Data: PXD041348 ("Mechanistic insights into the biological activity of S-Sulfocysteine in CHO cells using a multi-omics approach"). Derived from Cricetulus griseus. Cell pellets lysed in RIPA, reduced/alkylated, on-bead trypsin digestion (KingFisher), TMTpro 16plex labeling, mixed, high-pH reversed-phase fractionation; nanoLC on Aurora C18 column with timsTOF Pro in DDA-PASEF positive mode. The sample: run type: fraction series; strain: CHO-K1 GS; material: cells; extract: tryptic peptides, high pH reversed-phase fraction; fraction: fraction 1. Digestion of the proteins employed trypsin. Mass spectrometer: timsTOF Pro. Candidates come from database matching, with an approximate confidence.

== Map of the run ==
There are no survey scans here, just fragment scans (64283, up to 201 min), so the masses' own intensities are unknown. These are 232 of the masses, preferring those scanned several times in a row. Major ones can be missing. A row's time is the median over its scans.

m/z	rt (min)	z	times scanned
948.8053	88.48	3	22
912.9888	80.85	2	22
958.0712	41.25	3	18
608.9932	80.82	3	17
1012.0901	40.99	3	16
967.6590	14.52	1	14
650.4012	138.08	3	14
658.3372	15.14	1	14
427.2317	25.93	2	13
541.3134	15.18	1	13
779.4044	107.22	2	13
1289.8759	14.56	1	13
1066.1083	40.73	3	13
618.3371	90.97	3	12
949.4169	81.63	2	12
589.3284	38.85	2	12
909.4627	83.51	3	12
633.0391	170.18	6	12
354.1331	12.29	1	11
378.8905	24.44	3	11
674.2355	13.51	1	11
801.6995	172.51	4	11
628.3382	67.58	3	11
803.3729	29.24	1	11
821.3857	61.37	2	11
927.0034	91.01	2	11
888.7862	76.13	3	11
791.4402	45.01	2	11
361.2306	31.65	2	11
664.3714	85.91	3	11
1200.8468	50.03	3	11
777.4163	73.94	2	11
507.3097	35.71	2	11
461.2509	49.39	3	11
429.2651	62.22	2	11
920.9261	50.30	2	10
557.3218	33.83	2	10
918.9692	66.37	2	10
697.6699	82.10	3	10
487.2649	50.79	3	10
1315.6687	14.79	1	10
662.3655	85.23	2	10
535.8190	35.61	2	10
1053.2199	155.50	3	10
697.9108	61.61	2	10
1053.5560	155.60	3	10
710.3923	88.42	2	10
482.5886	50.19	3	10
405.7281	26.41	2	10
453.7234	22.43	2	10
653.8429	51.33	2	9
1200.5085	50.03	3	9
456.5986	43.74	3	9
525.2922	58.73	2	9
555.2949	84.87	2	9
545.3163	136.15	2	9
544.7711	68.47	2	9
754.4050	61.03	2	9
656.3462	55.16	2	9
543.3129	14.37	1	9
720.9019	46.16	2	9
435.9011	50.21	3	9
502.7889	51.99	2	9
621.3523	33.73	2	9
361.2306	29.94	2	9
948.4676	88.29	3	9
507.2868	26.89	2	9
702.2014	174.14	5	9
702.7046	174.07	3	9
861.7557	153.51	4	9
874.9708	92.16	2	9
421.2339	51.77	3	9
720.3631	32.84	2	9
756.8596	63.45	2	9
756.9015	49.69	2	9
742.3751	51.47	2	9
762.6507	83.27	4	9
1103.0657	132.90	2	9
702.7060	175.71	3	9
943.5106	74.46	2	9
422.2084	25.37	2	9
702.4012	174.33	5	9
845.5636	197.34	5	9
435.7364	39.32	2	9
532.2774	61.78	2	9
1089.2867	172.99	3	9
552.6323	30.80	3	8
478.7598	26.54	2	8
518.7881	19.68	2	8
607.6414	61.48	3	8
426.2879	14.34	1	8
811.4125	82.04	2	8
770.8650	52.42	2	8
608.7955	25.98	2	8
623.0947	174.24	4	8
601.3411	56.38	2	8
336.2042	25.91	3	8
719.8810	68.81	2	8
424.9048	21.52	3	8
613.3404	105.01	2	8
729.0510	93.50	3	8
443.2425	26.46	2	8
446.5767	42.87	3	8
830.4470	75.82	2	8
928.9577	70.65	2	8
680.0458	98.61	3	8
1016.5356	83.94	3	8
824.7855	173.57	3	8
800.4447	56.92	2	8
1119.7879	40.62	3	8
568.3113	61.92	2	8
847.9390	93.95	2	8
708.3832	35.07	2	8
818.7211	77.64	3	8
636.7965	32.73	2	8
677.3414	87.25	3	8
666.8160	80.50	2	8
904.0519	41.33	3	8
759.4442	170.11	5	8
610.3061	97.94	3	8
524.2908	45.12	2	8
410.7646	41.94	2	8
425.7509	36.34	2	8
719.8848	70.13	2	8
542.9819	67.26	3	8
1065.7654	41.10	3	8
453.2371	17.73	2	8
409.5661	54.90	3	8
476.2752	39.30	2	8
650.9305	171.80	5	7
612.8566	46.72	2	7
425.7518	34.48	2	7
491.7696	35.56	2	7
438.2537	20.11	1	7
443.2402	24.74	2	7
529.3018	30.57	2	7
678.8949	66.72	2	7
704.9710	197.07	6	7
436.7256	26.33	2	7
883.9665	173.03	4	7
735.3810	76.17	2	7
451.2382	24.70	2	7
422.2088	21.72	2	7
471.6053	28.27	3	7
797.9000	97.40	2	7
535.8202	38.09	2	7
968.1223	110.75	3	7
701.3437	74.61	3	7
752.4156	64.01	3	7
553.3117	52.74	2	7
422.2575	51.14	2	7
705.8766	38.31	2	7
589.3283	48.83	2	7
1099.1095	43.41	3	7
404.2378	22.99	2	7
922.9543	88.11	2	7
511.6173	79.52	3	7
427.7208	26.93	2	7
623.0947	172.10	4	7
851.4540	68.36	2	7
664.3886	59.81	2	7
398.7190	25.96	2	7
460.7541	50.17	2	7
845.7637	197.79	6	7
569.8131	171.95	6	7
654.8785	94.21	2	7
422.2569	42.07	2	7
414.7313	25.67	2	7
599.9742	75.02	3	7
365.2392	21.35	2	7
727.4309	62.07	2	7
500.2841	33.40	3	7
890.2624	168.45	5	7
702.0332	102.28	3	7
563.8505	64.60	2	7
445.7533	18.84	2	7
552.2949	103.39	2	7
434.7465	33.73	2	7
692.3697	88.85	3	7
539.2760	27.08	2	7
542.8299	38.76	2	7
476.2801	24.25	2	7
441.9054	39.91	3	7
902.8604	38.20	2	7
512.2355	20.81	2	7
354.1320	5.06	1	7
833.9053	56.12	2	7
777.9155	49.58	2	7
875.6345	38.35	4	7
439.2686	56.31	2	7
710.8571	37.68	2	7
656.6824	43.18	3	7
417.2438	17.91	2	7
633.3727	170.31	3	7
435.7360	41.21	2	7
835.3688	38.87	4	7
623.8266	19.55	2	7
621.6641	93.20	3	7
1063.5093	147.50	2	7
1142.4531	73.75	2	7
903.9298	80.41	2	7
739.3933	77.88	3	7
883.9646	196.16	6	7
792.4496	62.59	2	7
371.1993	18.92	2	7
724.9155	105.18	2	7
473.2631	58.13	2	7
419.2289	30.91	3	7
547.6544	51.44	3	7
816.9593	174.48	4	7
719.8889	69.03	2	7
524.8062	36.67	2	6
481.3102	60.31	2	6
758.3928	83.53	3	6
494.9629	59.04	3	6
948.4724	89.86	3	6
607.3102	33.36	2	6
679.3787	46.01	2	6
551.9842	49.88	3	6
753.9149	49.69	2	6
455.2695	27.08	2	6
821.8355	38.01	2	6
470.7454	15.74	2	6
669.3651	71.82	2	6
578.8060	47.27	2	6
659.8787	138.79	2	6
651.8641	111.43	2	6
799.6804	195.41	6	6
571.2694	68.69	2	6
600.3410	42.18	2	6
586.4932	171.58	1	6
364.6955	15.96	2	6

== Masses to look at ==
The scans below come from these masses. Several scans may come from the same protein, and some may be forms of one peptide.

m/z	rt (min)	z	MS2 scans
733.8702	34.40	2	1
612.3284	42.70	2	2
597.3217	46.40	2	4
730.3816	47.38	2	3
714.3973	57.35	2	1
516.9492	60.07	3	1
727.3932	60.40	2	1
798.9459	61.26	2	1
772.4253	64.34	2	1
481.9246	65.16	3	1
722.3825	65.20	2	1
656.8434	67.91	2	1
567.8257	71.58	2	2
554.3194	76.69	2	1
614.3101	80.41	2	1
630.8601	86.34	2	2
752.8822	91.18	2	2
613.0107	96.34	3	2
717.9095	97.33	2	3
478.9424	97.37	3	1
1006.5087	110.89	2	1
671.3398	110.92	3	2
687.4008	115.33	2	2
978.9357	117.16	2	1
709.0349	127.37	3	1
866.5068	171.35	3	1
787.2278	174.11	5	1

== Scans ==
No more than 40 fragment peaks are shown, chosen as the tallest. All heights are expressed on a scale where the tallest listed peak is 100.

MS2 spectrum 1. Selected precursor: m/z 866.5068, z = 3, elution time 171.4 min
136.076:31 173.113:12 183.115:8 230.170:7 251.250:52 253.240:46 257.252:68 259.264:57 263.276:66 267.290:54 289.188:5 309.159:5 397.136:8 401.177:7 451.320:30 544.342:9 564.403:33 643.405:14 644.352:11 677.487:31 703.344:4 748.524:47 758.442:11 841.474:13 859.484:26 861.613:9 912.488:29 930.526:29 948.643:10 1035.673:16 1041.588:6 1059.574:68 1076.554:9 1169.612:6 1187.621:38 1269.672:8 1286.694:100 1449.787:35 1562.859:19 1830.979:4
Sequence: [TMTpro]-APAVDTAEQVYISSLALLK[TMTpro], probability 99%
From: 26S proteasome non-ATPase regulatory subunit 14 (Psmd14, G3I179)
Annotated peaks: imm(Y) = 136.076, y1 = 451.320, b3 = 544.342, y2 = 564.403, b4 = 643.405, y3 = 677.487, y4 = 748.524, b5 = 758.442, b6-18 = 841.474, b6 = 859.484, y5 = 861.613, b7 = 930.526, y6 = 948.643, y7 = 1035.673, b8 = 1059.574, b9-18 = 1169.612, b9 = 1187.621, b10-17 = 1269.672, b10 = 1286.694, b12 = 1562.859

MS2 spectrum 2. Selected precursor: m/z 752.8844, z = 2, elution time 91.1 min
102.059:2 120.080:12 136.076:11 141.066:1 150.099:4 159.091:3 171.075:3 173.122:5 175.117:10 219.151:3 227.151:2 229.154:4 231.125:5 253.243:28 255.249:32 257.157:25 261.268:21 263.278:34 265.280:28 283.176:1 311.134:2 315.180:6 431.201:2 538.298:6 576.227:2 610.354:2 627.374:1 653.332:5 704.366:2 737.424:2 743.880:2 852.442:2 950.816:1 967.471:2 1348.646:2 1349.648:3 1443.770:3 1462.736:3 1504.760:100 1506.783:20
Sequence: [TMTpro]-GEFVDDYTVR, probability 70%
From: 26S proteasome non-ATPase regulatory subunit 14 (Psmd14, G3I179), if the peptide is right
Annotated peaks: imm(F) = 120.080, imm(Y) = 136.076, y1 = 175.117, y2-17 = 257.157, y4 = 538.298, a3 = 610.354, y5 = 653.332, b4 = 737.424, p-18^2 = 743.880, b5 = 852.442, b6 = 967.471, p = 1504.760

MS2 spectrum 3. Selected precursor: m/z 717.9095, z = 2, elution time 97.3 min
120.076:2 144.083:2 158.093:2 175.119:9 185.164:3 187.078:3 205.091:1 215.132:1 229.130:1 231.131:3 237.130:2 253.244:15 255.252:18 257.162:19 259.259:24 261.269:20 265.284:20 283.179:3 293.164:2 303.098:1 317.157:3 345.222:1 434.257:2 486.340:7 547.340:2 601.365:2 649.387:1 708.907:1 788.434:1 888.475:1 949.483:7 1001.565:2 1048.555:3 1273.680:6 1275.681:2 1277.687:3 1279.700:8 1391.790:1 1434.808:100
Sequence: [TMTpro]-ELTGEDVLVR, probability 99%
From: 26S proteasome non-ATPase regulatory subunit 5 (Psmd5, A0A8C2LA61)
Annotated peaks: y1-17 = 158.093, y1 = 175.119, y2-17 = 257.162, b1 = 434.257, y4 = 486.340, b2 = 547.340, y5 = 601.365, p-18^2 = 708.907, y8 = 888.475, b6 = 949.483, y9 = 1001.565, b7 = 1048.555, p = 1434.808

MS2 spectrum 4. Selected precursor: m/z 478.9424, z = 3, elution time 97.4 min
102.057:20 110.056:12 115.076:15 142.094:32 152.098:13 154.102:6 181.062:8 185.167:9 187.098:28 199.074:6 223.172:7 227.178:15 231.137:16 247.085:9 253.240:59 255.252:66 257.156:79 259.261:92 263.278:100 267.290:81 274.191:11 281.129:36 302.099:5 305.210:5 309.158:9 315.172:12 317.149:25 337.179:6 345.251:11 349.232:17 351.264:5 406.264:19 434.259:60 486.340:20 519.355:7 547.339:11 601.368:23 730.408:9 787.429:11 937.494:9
The same neutral mass as scan 3, at another charge and at about the same time. Recurring here: that scan's b1, b2, y4 and y5.
Sequence: [TMTpro]-ELTGEDVLVR, probability 99%
From: 26S proteasome non-ATPase regulatory subunit 5 (Psmd5, A0A8C2LA61)
Annotated peaks: y2-17 = 257.156, y2 = 274.191, GED internal = 302.099, a1 = 406.264, b1 = 434.259, y4 = 486.340, a2 = 519.355, b2 = 547.339, y5 = 601.368, y6 = 730.408, y7 = 787.429

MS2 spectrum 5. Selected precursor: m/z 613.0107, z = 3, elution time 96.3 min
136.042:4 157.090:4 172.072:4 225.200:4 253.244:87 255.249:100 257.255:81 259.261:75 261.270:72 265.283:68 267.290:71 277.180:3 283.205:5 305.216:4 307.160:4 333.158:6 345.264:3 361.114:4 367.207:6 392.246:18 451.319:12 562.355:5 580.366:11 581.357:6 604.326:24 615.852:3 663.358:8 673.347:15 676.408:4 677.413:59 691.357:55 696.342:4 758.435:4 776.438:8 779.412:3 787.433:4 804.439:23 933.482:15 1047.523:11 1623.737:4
Sequence: [TMTpro]-C[Carbamidomethyl]LEEPARPEK[TMTpro], probability 90%
From: Melanoregulin (Mreg, A0A8C2MJ97)
Annotated peaks: cleaved tag = 305.216, y1 = 451.319, y2-18 = 562.355, y2 = 580.366, y3 = 677.413, b5 = 933.482

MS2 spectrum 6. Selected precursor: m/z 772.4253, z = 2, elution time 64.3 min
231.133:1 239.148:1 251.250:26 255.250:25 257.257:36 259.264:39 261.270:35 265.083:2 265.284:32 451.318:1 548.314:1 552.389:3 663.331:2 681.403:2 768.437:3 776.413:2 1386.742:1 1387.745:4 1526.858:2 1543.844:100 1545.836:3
Sequence: [TMTpro]-NEDLSETK[TMTpro], probability 70%
From: Ubiquitin-associated protein 2-like isoform X29 (Ubap2l, A0A9J7JBD5), if the peptide is right
Annotated peaks: y1 = 451.318, b3 = 663.331, y3 = 681.403, y4 = 768.437, b4 = 776.413, p = 1543.844

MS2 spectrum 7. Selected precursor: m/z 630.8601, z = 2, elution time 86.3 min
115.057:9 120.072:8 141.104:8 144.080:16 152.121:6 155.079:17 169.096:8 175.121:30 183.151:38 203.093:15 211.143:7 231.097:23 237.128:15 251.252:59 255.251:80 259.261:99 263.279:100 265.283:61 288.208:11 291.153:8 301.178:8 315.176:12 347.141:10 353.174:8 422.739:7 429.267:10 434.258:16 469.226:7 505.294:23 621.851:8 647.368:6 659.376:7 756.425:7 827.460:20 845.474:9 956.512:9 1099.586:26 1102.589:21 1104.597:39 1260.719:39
Sequence: [TMTpro]-EAPLEELR, probability 80%
From: 26S proteasome non-ATPase regulatory subunit 5 (Psmd5, A0A8C2LA61), if the peptide is right
Annotated peaks: y1 = 175.121, y2 = 288.208, b1 = 434.258, b2 = 505.294, p-18^2 = 621.851, y5 = 659.376, y6 = 756.425, y7 = 827.460, p = 1260.719

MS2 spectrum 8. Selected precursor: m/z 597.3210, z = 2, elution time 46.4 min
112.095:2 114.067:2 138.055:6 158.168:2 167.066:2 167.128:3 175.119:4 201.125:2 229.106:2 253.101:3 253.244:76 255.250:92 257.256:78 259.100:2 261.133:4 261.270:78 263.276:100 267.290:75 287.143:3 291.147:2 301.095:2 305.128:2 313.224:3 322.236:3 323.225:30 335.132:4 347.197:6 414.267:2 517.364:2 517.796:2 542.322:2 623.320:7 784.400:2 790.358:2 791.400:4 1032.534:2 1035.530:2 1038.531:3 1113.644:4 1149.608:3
Sequence: no confident match

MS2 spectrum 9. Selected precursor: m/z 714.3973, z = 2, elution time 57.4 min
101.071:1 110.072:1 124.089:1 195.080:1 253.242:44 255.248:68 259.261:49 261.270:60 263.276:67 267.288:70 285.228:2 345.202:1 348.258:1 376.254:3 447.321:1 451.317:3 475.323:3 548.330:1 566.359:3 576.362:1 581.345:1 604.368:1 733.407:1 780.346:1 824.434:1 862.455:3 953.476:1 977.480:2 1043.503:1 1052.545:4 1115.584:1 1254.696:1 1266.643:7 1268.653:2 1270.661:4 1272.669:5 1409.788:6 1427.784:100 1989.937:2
Sequence: [TMTpro]-AVEEEDK[TMTpro], probability 90%
From: 26S proteasome non-ATPase regulatory subunit 14 (Psmd14, G3I179)
Annotated peaks: a1 = 348.258, b1 = 376.254, a2 = 447.321, y1 = 451.317, b2 = 475.323, y2-18 = 548.330, a3 = 576.362, b3 = 604.368, b4 = 733.407, y4 = 824.434, b5 = 862.455, y5 = 953.476, b6 = 977.480, y6 = 1052.545, p = 1427.784

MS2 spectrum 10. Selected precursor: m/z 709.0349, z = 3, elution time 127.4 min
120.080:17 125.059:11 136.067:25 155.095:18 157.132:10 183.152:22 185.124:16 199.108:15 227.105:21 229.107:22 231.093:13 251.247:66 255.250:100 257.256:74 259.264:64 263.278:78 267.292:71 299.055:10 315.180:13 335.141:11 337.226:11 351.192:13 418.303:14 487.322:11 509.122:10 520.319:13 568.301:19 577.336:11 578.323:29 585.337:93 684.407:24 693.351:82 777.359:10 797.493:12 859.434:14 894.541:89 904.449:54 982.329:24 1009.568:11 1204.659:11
Sequence: [TMTpro]-LC[Carbamidomethyl]DPNPDDPLVPEIAR, probability 99%
From: E2 ubiquitin-conjugating enzyme (H671_1g2193, A0A061IK13)
Annotated peaks: b1 = 418.303, y5-17 = 568.301, b2 = 578.323, y5 = 585.337, y6 = 684.407, b3 = 693.351, y7 = 797.493, y8 = 894.541, b5 = 904.449, y9 = 1009.568

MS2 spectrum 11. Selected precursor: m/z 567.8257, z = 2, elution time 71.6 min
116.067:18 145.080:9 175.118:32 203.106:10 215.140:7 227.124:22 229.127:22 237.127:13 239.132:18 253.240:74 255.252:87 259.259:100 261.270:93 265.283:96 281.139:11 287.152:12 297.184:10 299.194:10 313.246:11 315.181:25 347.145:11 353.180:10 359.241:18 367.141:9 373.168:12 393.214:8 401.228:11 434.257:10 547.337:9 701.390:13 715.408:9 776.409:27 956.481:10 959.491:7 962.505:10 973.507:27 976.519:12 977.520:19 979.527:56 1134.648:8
Sequence: no confident match

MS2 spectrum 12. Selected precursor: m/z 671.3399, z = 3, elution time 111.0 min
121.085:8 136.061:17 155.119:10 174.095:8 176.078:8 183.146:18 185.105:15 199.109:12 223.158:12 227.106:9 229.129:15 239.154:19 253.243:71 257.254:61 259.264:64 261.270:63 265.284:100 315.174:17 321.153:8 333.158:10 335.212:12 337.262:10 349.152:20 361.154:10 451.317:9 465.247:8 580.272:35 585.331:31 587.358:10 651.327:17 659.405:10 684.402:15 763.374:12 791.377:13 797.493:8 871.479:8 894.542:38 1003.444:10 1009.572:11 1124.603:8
Relative to scan 10, the neutral mass is about 113.09 Da lighter. Shared peaks include that scan's y5, y6, y7, y8 and y9. Shifted by that mass: that scan's b2 to 465.247 (b1 here), b3 to 580.272 (b2 here), b5 to 791.377 (b4 here).
Sequence: [TMTpro]-C[Carbamidomethyl]DPNPDDPLVPEIAR, probability 99%
From: E2 ubiquitin-conjugating enzyme (H671_1g2193, A0A061IK13)
Annotated peaks: y2-17 = 229.129, b1 = 465.247, b2 = 580.272, y5 = 585.331, y6 = 684.402, a4 = 763.374, b4 = 791.377, y7 = 797.493, y8 = 894.542, b6 = 1003.444, y9 = 1009.572, y10 = 1124.603

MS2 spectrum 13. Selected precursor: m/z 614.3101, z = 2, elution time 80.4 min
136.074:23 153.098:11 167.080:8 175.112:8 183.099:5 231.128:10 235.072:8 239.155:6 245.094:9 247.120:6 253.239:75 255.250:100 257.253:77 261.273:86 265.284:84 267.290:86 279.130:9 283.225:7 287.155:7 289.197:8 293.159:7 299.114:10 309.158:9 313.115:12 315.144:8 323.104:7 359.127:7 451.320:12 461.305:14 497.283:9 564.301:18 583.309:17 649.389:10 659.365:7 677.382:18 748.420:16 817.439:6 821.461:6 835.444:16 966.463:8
Sequence: [TMTpro]-DGSLASNPY, probability 75%
From: Ubiquitin-associated protein 2-like isoform X29 (Ubap2l, A0A9J7JBD5), if the peptide is right
Annotated peaks: imm(Y) = 136.074, y2 = 279.130, b3 = 564.301, a4 = 649.389, b4-18 = 659.365, b4 = 677.382, b5 = 748.420, b6-18 = 817.439, b6 = 835.444

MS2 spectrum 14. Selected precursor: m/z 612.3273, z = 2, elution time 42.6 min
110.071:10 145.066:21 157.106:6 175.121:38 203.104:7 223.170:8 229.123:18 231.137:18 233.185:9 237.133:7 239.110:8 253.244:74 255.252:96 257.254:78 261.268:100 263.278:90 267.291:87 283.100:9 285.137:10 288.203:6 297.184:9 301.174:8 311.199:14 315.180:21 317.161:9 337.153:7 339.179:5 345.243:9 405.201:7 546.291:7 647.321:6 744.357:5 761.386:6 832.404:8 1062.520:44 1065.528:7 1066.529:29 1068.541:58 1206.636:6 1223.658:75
Sequence: [TMTpro]-SANTEELR, probability 90%
From: KN motif and ankyrin repeat domain-containing protein 1 isoform X1 (Kank1, A0A8C2MR27)
Annotated peaks: y1 = 175.121, y2 = 288.203, y4 = 546.291, y6-17 = 744.357, y6 = 761.386, y7 = 832.404, p = 1223.658

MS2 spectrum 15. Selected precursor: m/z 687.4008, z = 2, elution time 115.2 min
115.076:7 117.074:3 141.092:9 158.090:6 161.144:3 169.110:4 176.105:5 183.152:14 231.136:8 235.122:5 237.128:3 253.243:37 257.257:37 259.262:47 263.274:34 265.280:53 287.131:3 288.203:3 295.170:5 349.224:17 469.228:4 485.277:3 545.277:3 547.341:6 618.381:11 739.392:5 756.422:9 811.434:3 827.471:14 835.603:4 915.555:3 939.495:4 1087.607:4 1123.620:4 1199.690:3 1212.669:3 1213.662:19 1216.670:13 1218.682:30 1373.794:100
Sequence: [TMTpro]-LEAPLEELR, probability 90%
From: 26S proteasome non-ATPase regulatory subunit 5 (Psmd5, A0A8C2LA61)
Annotated peaks: y1-17 = 158.090, y2 = 288.203, b2 = 547.341, b3 = 618.381, y6-17 = 739.392, y6 = 756.422, y7 = 827.471, y8-17 = 939.495, b8 = 1199.690, p = 1373.794

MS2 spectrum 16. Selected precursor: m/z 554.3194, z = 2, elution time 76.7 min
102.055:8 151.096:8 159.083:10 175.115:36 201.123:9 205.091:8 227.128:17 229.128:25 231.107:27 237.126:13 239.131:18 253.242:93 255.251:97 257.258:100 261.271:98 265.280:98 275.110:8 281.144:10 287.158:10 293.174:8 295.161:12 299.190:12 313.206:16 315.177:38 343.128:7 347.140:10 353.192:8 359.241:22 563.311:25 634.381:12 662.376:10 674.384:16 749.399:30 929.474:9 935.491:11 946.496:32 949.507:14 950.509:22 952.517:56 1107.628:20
Sequence: [TMTpro]-ELSDLAR, probability 90%
From: E2 ubiquitin-conjugating enzyme (H671_1g2193, A0A061IK13)
Annotated peaks: imm(E) = 102.055, y2-17 = 229.128, y3 = 359.241, b3 = 634.381, y6 = 674.384, b4 = 749.399, p = 1107.628

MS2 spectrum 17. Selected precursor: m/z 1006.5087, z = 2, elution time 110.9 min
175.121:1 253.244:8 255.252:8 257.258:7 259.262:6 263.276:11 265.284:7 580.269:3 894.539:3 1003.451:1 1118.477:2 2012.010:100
The same neutral mass as scan 12, in a different charge state and at about the same time. The peaks in common include that scan's b2, b6 and y8.
Sequence: [TMTpro]-C[Carbamidomethyl]DPNPDDPLVPEIAR, probability 90%
From: E2 ubiquitin-conjugating enzyme (H671_1g2193, A0A061IK13)
Annotated peaks: y1 = 175.121, b2 = 580.269, y8 = 894.539, b6 = 1003.451, b7 = 1118.477, p = 2012.010

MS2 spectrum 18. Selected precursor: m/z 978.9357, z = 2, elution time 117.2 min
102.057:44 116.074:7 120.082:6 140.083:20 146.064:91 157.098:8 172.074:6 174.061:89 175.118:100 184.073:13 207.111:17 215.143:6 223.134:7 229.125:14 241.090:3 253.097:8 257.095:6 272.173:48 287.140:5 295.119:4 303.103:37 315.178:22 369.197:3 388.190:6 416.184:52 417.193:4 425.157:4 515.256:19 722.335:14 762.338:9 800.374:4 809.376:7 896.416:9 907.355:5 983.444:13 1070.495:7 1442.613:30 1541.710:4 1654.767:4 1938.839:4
Sequence: [Acetyl]-MELVGGGGGSSSSSSFTDPR, probability 99%
From: F-box only protein 22 (Fbxo22, G3H0C8)
Annotated peaks: imm(E) = 102.057, imm(F) = 120.082, a1 = 146.064, VG internal = 157.098, GGG internal = 172.074, b1 = 174.061, y1 = 175.118, y2 = 272.173, b2 = 303.103, a3 = 388.190, b3 = 416.184, b4 = 515.256, y6 = 722.335, y17-18^2 = 762.338, b9 = 800.374, y7 = 809.376, y8 = 896.416, y9 = 983.444, y10 = 1070.495, y16 = 1442.613, y17 = 1541.710, y18 = 1654.767

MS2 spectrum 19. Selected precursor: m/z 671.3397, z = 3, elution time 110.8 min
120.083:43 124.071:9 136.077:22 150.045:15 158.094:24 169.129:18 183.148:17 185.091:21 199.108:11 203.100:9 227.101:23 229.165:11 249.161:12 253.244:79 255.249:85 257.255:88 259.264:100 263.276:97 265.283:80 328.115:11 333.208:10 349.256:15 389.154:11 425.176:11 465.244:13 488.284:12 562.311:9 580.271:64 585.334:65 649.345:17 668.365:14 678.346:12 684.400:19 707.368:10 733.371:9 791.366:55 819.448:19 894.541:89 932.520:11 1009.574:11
The same precursor as scan 12 and at about the same time. Shared peaks include that scan's b1, b2, b4, y5, y6, y8 and y9.
Sequence: [TMTpro]-C[Carbamidomethyl]DPNPDDPLVPEIAR, probability 99%
From: E2 ubiquitin-conjugating enzyme (H671_1g2193, A0A061IK13)
Annotated peaks: y1-17 = 158.094, PDD internal = 328.115, b1 = 465.244, y4 = 488.284, b2 = 580.271, y5 = 585.334, y6 = 684.400, b4 = 791.366, y8 = 894.541, y9 = 1009.574

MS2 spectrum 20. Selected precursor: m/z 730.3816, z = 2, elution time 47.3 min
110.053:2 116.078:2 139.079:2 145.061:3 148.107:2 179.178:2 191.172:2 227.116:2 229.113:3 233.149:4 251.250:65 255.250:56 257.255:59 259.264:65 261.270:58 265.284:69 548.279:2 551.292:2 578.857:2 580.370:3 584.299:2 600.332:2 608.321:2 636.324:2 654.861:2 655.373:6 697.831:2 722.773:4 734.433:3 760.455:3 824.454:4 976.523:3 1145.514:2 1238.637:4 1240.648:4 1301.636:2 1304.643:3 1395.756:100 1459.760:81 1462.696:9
Sequence: [TMTpro]-DESPM[Oxidation]EK[TMTpro], probability 90%
From: Glycerol-3-phosphate acyltransferase 3 (Gpat3, G3IK30)
Annotated peaks: y2 = 580.370, a3 = 608.321, b3 = 636.324, y4-64 = 760.455, y4 = 824.454, y6-64 = 976.523, p = 1459.760

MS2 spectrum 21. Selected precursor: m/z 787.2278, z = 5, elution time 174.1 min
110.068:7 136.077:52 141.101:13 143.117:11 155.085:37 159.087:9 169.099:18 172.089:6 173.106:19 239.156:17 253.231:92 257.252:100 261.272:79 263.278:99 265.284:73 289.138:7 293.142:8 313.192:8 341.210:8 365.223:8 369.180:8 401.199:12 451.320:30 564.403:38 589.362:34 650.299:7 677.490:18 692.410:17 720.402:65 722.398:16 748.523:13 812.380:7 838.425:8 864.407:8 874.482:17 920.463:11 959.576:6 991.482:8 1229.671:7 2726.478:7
Against scan 1, the neutral mass is about 1334.60 Da heavier. Recurring here: that scan's y1, y2, y3 and y4.
Sequence: [TMTpro]-LGGGMPGLGQGPPTDAPAVDTAEQVYISSLALLK[TMTpro], probability 60%
From: 26S proteasome non-ATPase regulatory subunit 14 (Psmd14, G3I179), if the peptide is right
Annotated peaks: imm(Y) = 136.077, y1 = 451.320, y2 = 564.403, b4 = 589.362, y3 = 677.490, a5 = 692.410, b5 = 720.402, y4 = 748.523, b7 = 874.482, b11 = 1229.671

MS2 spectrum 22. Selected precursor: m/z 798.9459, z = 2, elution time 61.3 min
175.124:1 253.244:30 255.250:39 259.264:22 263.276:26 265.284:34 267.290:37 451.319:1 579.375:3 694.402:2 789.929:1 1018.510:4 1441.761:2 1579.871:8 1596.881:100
Sequence: [TMTpro]-GQENGLDGAK[TMTpro], probability 90%
From: Ubiquitin-associated protein 2-like isoform X29 (Ubap2l, A0A9J7JBD5)
Annotated peaks: y1 = 451.319, y3 = 579.375, y4 = 694.402, p-18^2 = 789.929, b7 = 1018.510, p = 1596.881

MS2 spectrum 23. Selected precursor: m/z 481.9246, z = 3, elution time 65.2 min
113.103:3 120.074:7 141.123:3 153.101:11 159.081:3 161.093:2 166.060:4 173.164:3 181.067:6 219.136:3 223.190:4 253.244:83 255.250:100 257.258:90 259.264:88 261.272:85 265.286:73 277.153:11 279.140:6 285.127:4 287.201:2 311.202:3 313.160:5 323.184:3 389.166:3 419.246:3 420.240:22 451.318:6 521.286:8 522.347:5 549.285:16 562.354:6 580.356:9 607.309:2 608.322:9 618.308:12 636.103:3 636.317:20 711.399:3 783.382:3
Sequence: [TMTpro]-DESPMEK[TMTpro], probability 99%
From: Glycerol-3-phosphate acyltransferase 3 (Gpat3, G3IK30)
Annotated peaks: b1 = 420.240, y1 = 451.318, a2 = 521.286, b2 = 549.285, y2-18 = 562.354, y2 = 580.356, a3 = 608.322, b3-18 = 618.308, b3 = 636.317, y3 = 711.399

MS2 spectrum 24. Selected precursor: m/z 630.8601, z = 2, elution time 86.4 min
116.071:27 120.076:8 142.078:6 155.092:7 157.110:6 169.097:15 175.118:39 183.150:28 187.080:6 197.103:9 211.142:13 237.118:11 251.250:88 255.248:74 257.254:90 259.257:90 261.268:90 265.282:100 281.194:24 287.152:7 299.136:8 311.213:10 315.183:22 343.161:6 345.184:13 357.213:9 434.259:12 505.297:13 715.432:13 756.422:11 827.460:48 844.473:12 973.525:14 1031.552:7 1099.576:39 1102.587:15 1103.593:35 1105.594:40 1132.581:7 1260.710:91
Compared with scan 15, this peptide measures about 113.08 Da lighter. The peaks in common include scan 15's y6 and y7. Moved by the same mass: that scan's b2 to 434.259 (b1 here), b3 to 505.297 (b2 here), y2 to 175.118 (y1 here).
Sequence: [TMTpro]-EAPLEELR, probability 90%
From: 26S proteasome non-ATPase regulatory subunit 5 (Psmd5, A0A8C2LA61)
Annotated peaks: y1-18 = 157.110, y1 = 175.118, b1 = 434.259, b2 = 505.297, b4 = 715.432, y6 = 756.422, y7 = 827.460, b5 = 844.473, b6 = 973.525, p = 1260.710

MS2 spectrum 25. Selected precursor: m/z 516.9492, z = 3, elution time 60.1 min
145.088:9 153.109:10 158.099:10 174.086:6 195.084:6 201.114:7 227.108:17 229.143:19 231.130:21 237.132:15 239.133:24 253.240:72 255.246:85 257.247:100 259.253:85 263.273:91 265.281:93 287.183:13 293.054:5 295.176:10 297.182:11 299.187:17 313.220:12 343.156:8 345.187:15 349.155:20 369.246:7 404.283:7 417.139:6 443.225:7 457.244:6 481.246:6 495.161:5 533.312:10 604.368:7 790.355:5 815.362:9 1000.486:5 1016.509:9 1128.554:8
Sequence: [TMTpro]-VEALEQDRER, probability 90%
From: TBC1 domain family member 2A (Tbc1d2, A0A9J7FKJ3)
Annotated peaks: b1 = 404.283, b3 = 604.368, y6-17 = 815.362, y8 = 1016.509

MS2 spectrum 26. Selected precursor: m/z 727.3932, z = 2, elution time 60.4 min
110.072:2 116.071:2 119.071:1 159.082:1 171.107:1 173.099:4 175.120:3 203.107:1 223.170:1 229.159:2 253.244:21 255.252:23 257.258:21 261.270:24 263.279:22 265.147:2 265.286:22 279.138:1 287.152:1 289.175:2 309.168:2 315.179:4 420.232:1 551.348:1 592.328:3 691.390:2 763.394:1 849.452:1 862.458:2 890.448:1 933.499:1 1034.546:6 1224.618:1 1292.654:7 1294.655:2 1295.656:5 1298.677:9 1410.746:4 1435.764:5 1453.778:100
Sequence: [TMTpro]-DTAVGTVTETR, probability 90%
From: KN motif and ankyrin repeat domain-containing protein 1 isoform X1 (Kank1, A0A8C2MR27)
Annotated peaks: y1 = 175.120, b3 = 592.328, b4 = 691.390, y7 = 763.394, b6 = 849.452, y8 = 862.458, y9 = 933.499, y10 = 1034.546, p = 1453.778

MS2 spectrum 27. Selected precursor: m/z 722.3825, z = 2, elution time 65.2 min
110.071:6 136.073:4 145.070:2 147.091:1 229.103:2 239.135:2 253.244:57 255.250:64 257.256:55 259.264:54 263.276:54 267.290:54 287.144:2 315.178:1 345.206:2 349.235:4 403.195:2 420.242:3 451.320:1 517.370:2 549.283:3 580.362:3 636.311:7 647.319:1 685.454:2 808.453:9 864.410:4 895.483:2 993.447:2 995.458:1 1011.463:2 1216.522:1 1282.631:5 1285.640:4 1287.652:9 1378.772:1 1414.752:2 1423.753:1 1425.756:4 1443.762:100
The same neutral mass as scan 23, in a different charge state and at about the same time. Shared peaks include that scan's b1, b2, b3, y1 and y2.
Sequence: [TMTpro]-DESPMEK[TMTpro], probability 90%
From: Glycerol-3-phosphate acyltransferase 3 (Gpat3, G3IK30)
Annotated peaks: b1 = 420.242, y1 = 451.320, b2 = 549.283, y2 = 580.362, b3 = 636.311, y4 = 808.453, b5 = 864.410, y5 = 895.483, b6 = 993.447, p = 1443.762

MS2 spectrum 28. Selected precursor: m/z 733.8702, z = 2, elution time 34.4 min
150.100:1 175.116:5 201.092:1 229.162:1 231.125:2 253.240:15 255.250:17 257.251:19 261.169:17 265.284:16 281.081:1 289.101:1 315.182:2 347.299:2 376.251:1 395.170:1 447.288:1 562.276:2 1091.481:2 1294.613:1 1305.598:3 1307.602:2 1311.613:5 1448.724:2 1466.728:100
Sequence: [TMTpro]-AASQNEAC[Carbamidomethyl]GVR, probability 90%
From: KN motif and ankyrin repeat domain-containing protein 1 isoform X1 (Kank1, A0A8C2MR27)
Annotated peaks: y1 = 175.116, b1 = 376.251, b2 = 447.288, y5 = 562.276, y10 = 1091.481, p = 1466.728

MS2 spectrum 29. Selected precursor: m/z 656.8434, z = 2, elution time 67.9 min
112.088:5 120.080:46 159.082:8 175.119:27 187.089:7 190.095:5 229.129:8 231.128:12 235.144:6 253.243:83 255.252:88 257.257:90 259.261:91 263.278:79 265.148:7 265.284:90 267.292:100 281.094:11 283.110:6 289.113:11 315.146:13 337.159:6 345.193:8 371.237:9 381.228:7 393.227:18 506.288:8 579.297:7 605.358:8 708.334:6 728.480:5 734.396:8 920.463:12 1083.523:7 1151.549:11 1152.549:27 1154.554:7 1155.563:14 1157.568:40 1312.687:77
Sequence: [TMTpro]-SNVEADAFR, probability 90%
From: F-box only protein 22 (Fbxo22, G3H0C8)
Annotated peaks: imm(R-17) = 112.088, imm(F) = 120.080, y1 = 175.119, y3 = 393.227, b2 = 506.288, y5 = 579.297, b3 = 605.358, y6 = 708.334, b4 = 734.396, b6 = 920.463, p = 1312.687

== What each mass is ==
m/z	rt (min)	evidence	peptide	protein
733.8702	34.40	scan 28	[TMTpro]-AASQNEAC[Carbamidomethyl]GVR	Kank1
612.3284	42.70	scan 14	[TMTpro]-SANTEELR	Kank1
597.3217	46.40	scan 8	unassigned	-
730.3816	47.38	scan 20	[TMTpro]-DESPM[Oxidation]EK[TMTpro]	Gpat3
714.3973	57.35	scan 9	[TMTpro]-AVEEEDK[TMTpro]	Psmd14
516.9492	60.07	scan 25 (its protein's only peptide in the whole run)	[TMTpro]-VEALEQDRER	Tbc1d2 (rests on one peptide)
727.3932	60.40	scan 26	[TMTpro]-DTAVGTVTETR	Kank1
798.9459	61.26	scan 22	[TMTpro]-GQENGLDGAK[TMTpro]	Ubap2l
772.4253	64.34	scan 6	[TMTpro]-NEDLSETK[TMTpro] (uncertain)	Ubap2l, if the peptide is right
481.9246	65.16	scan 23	[TMTpro]-DESPMEK[TMTpro]	Gpat3
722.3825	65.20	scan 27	[TMTpro]-DESPMEK[TMTpro]	Gpat3
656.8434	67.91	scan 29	[TMTpro]-SNVEADAFR	Fbxo22
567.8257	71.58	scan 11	unassigned	-
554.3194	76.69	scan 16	[TMTpro]-ELSDLAR	E2 ubiquitin-conjugating enzyme (A0A061IK13)
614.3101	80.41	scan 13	[TMTpro]-DGSLASNPY (uncertain)	Ubap2l, if the peptide is right
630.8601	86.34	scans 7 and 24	[TMTpro]-EAPLEELR	Psmd5
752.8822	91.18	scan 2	[TMTpro]-GEFVDDYTVR (uncertain)	Psmd14, if the peptide is right
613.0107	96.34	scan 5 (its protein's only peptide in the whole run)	[TMTpro]-C[Carbamidomethyl]LEEPARPEK[TMTpro]	Mreg (rests on one peptide)
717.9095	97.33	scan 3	[TMTpro]-ELTGEDVLVR	Psmd5
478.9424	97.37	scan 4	[TMTpro]-ELTGEDVLVR	Psmd5
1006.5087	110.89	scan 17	[TMTpro]-C[Carbamidomethyl]DPNPDDPLVPEIAR	E2 ubiquitin-conjugating enzyme (A0A061IK13)
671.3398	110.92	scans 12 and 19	[TMTpro]-C[Carbamidomethyl]DPNPDDPLVPEIAR	E2 ubiquitin-conjugating enzyme (A0A061IK13)
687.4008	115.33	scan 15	[TMTpro]-LEAPLEELR	Psmd5
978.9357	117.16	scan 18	[Acetyl]-MELVGGGGGSSSSSSFTDPR	Fbxo22
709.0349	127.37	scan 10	[TMTpro]-LC[Carbamidomethyl]DPNPDDPLVPEIAR	E2 ubiquitin-conjugating enzyme (A0A061IK13)
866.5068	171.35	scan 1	[TMTpro]-APAVDTAEQVYISSLALLK[TMTpro]	Psmd14
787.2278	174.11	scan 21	[TMTpro]-LGGGMPGLGQGPPTDAPAVDTAEQVYISSLALLK[TMTpro] (uncertain)	Psmd14, if the peptide is right

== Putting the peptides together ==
- Scans 1 and 9: 2 peptides of 26S proteasome non-ATPase regulatory subunit 14 (Psmd14, G3I179). These scans cover residues 22-40 and 258-264 of its 310 residues. Scans 2 and 21 may belong here too.
- Scans 3, 4, 15 and 24: 3 peptides of 26S proteasome non-ATPase regulatory subunit 5 (Psmd5, A0A8C2LA61). These scans cover residues 15-23 and 215-224 of its 504 residues. Scan 7 may belong here too.
- Scans 10, 12, 16, 17 and 19: 3 peptides of E2 ubiquitin-conjugating enzyme (H671_1g2193, A0A061IK13). These scans cover residues 9-15 and 139-154 of its 176 residues.
- Scans 14, 26 and 28: 3 peptides of KN motif and ankyrin repeat domain-containing protein 1 isoform X1 (Kank1, A0A8C2MR27). These scans cover residues 310-320, 429-439 and 885-892 of its 1360 residues.
- Scans 18 and 29: 2 peptides of F-box only protein 22 (Fbxo22, G3H0C8). These scans cover residues 1-20 and 340-348 of its 405 residues.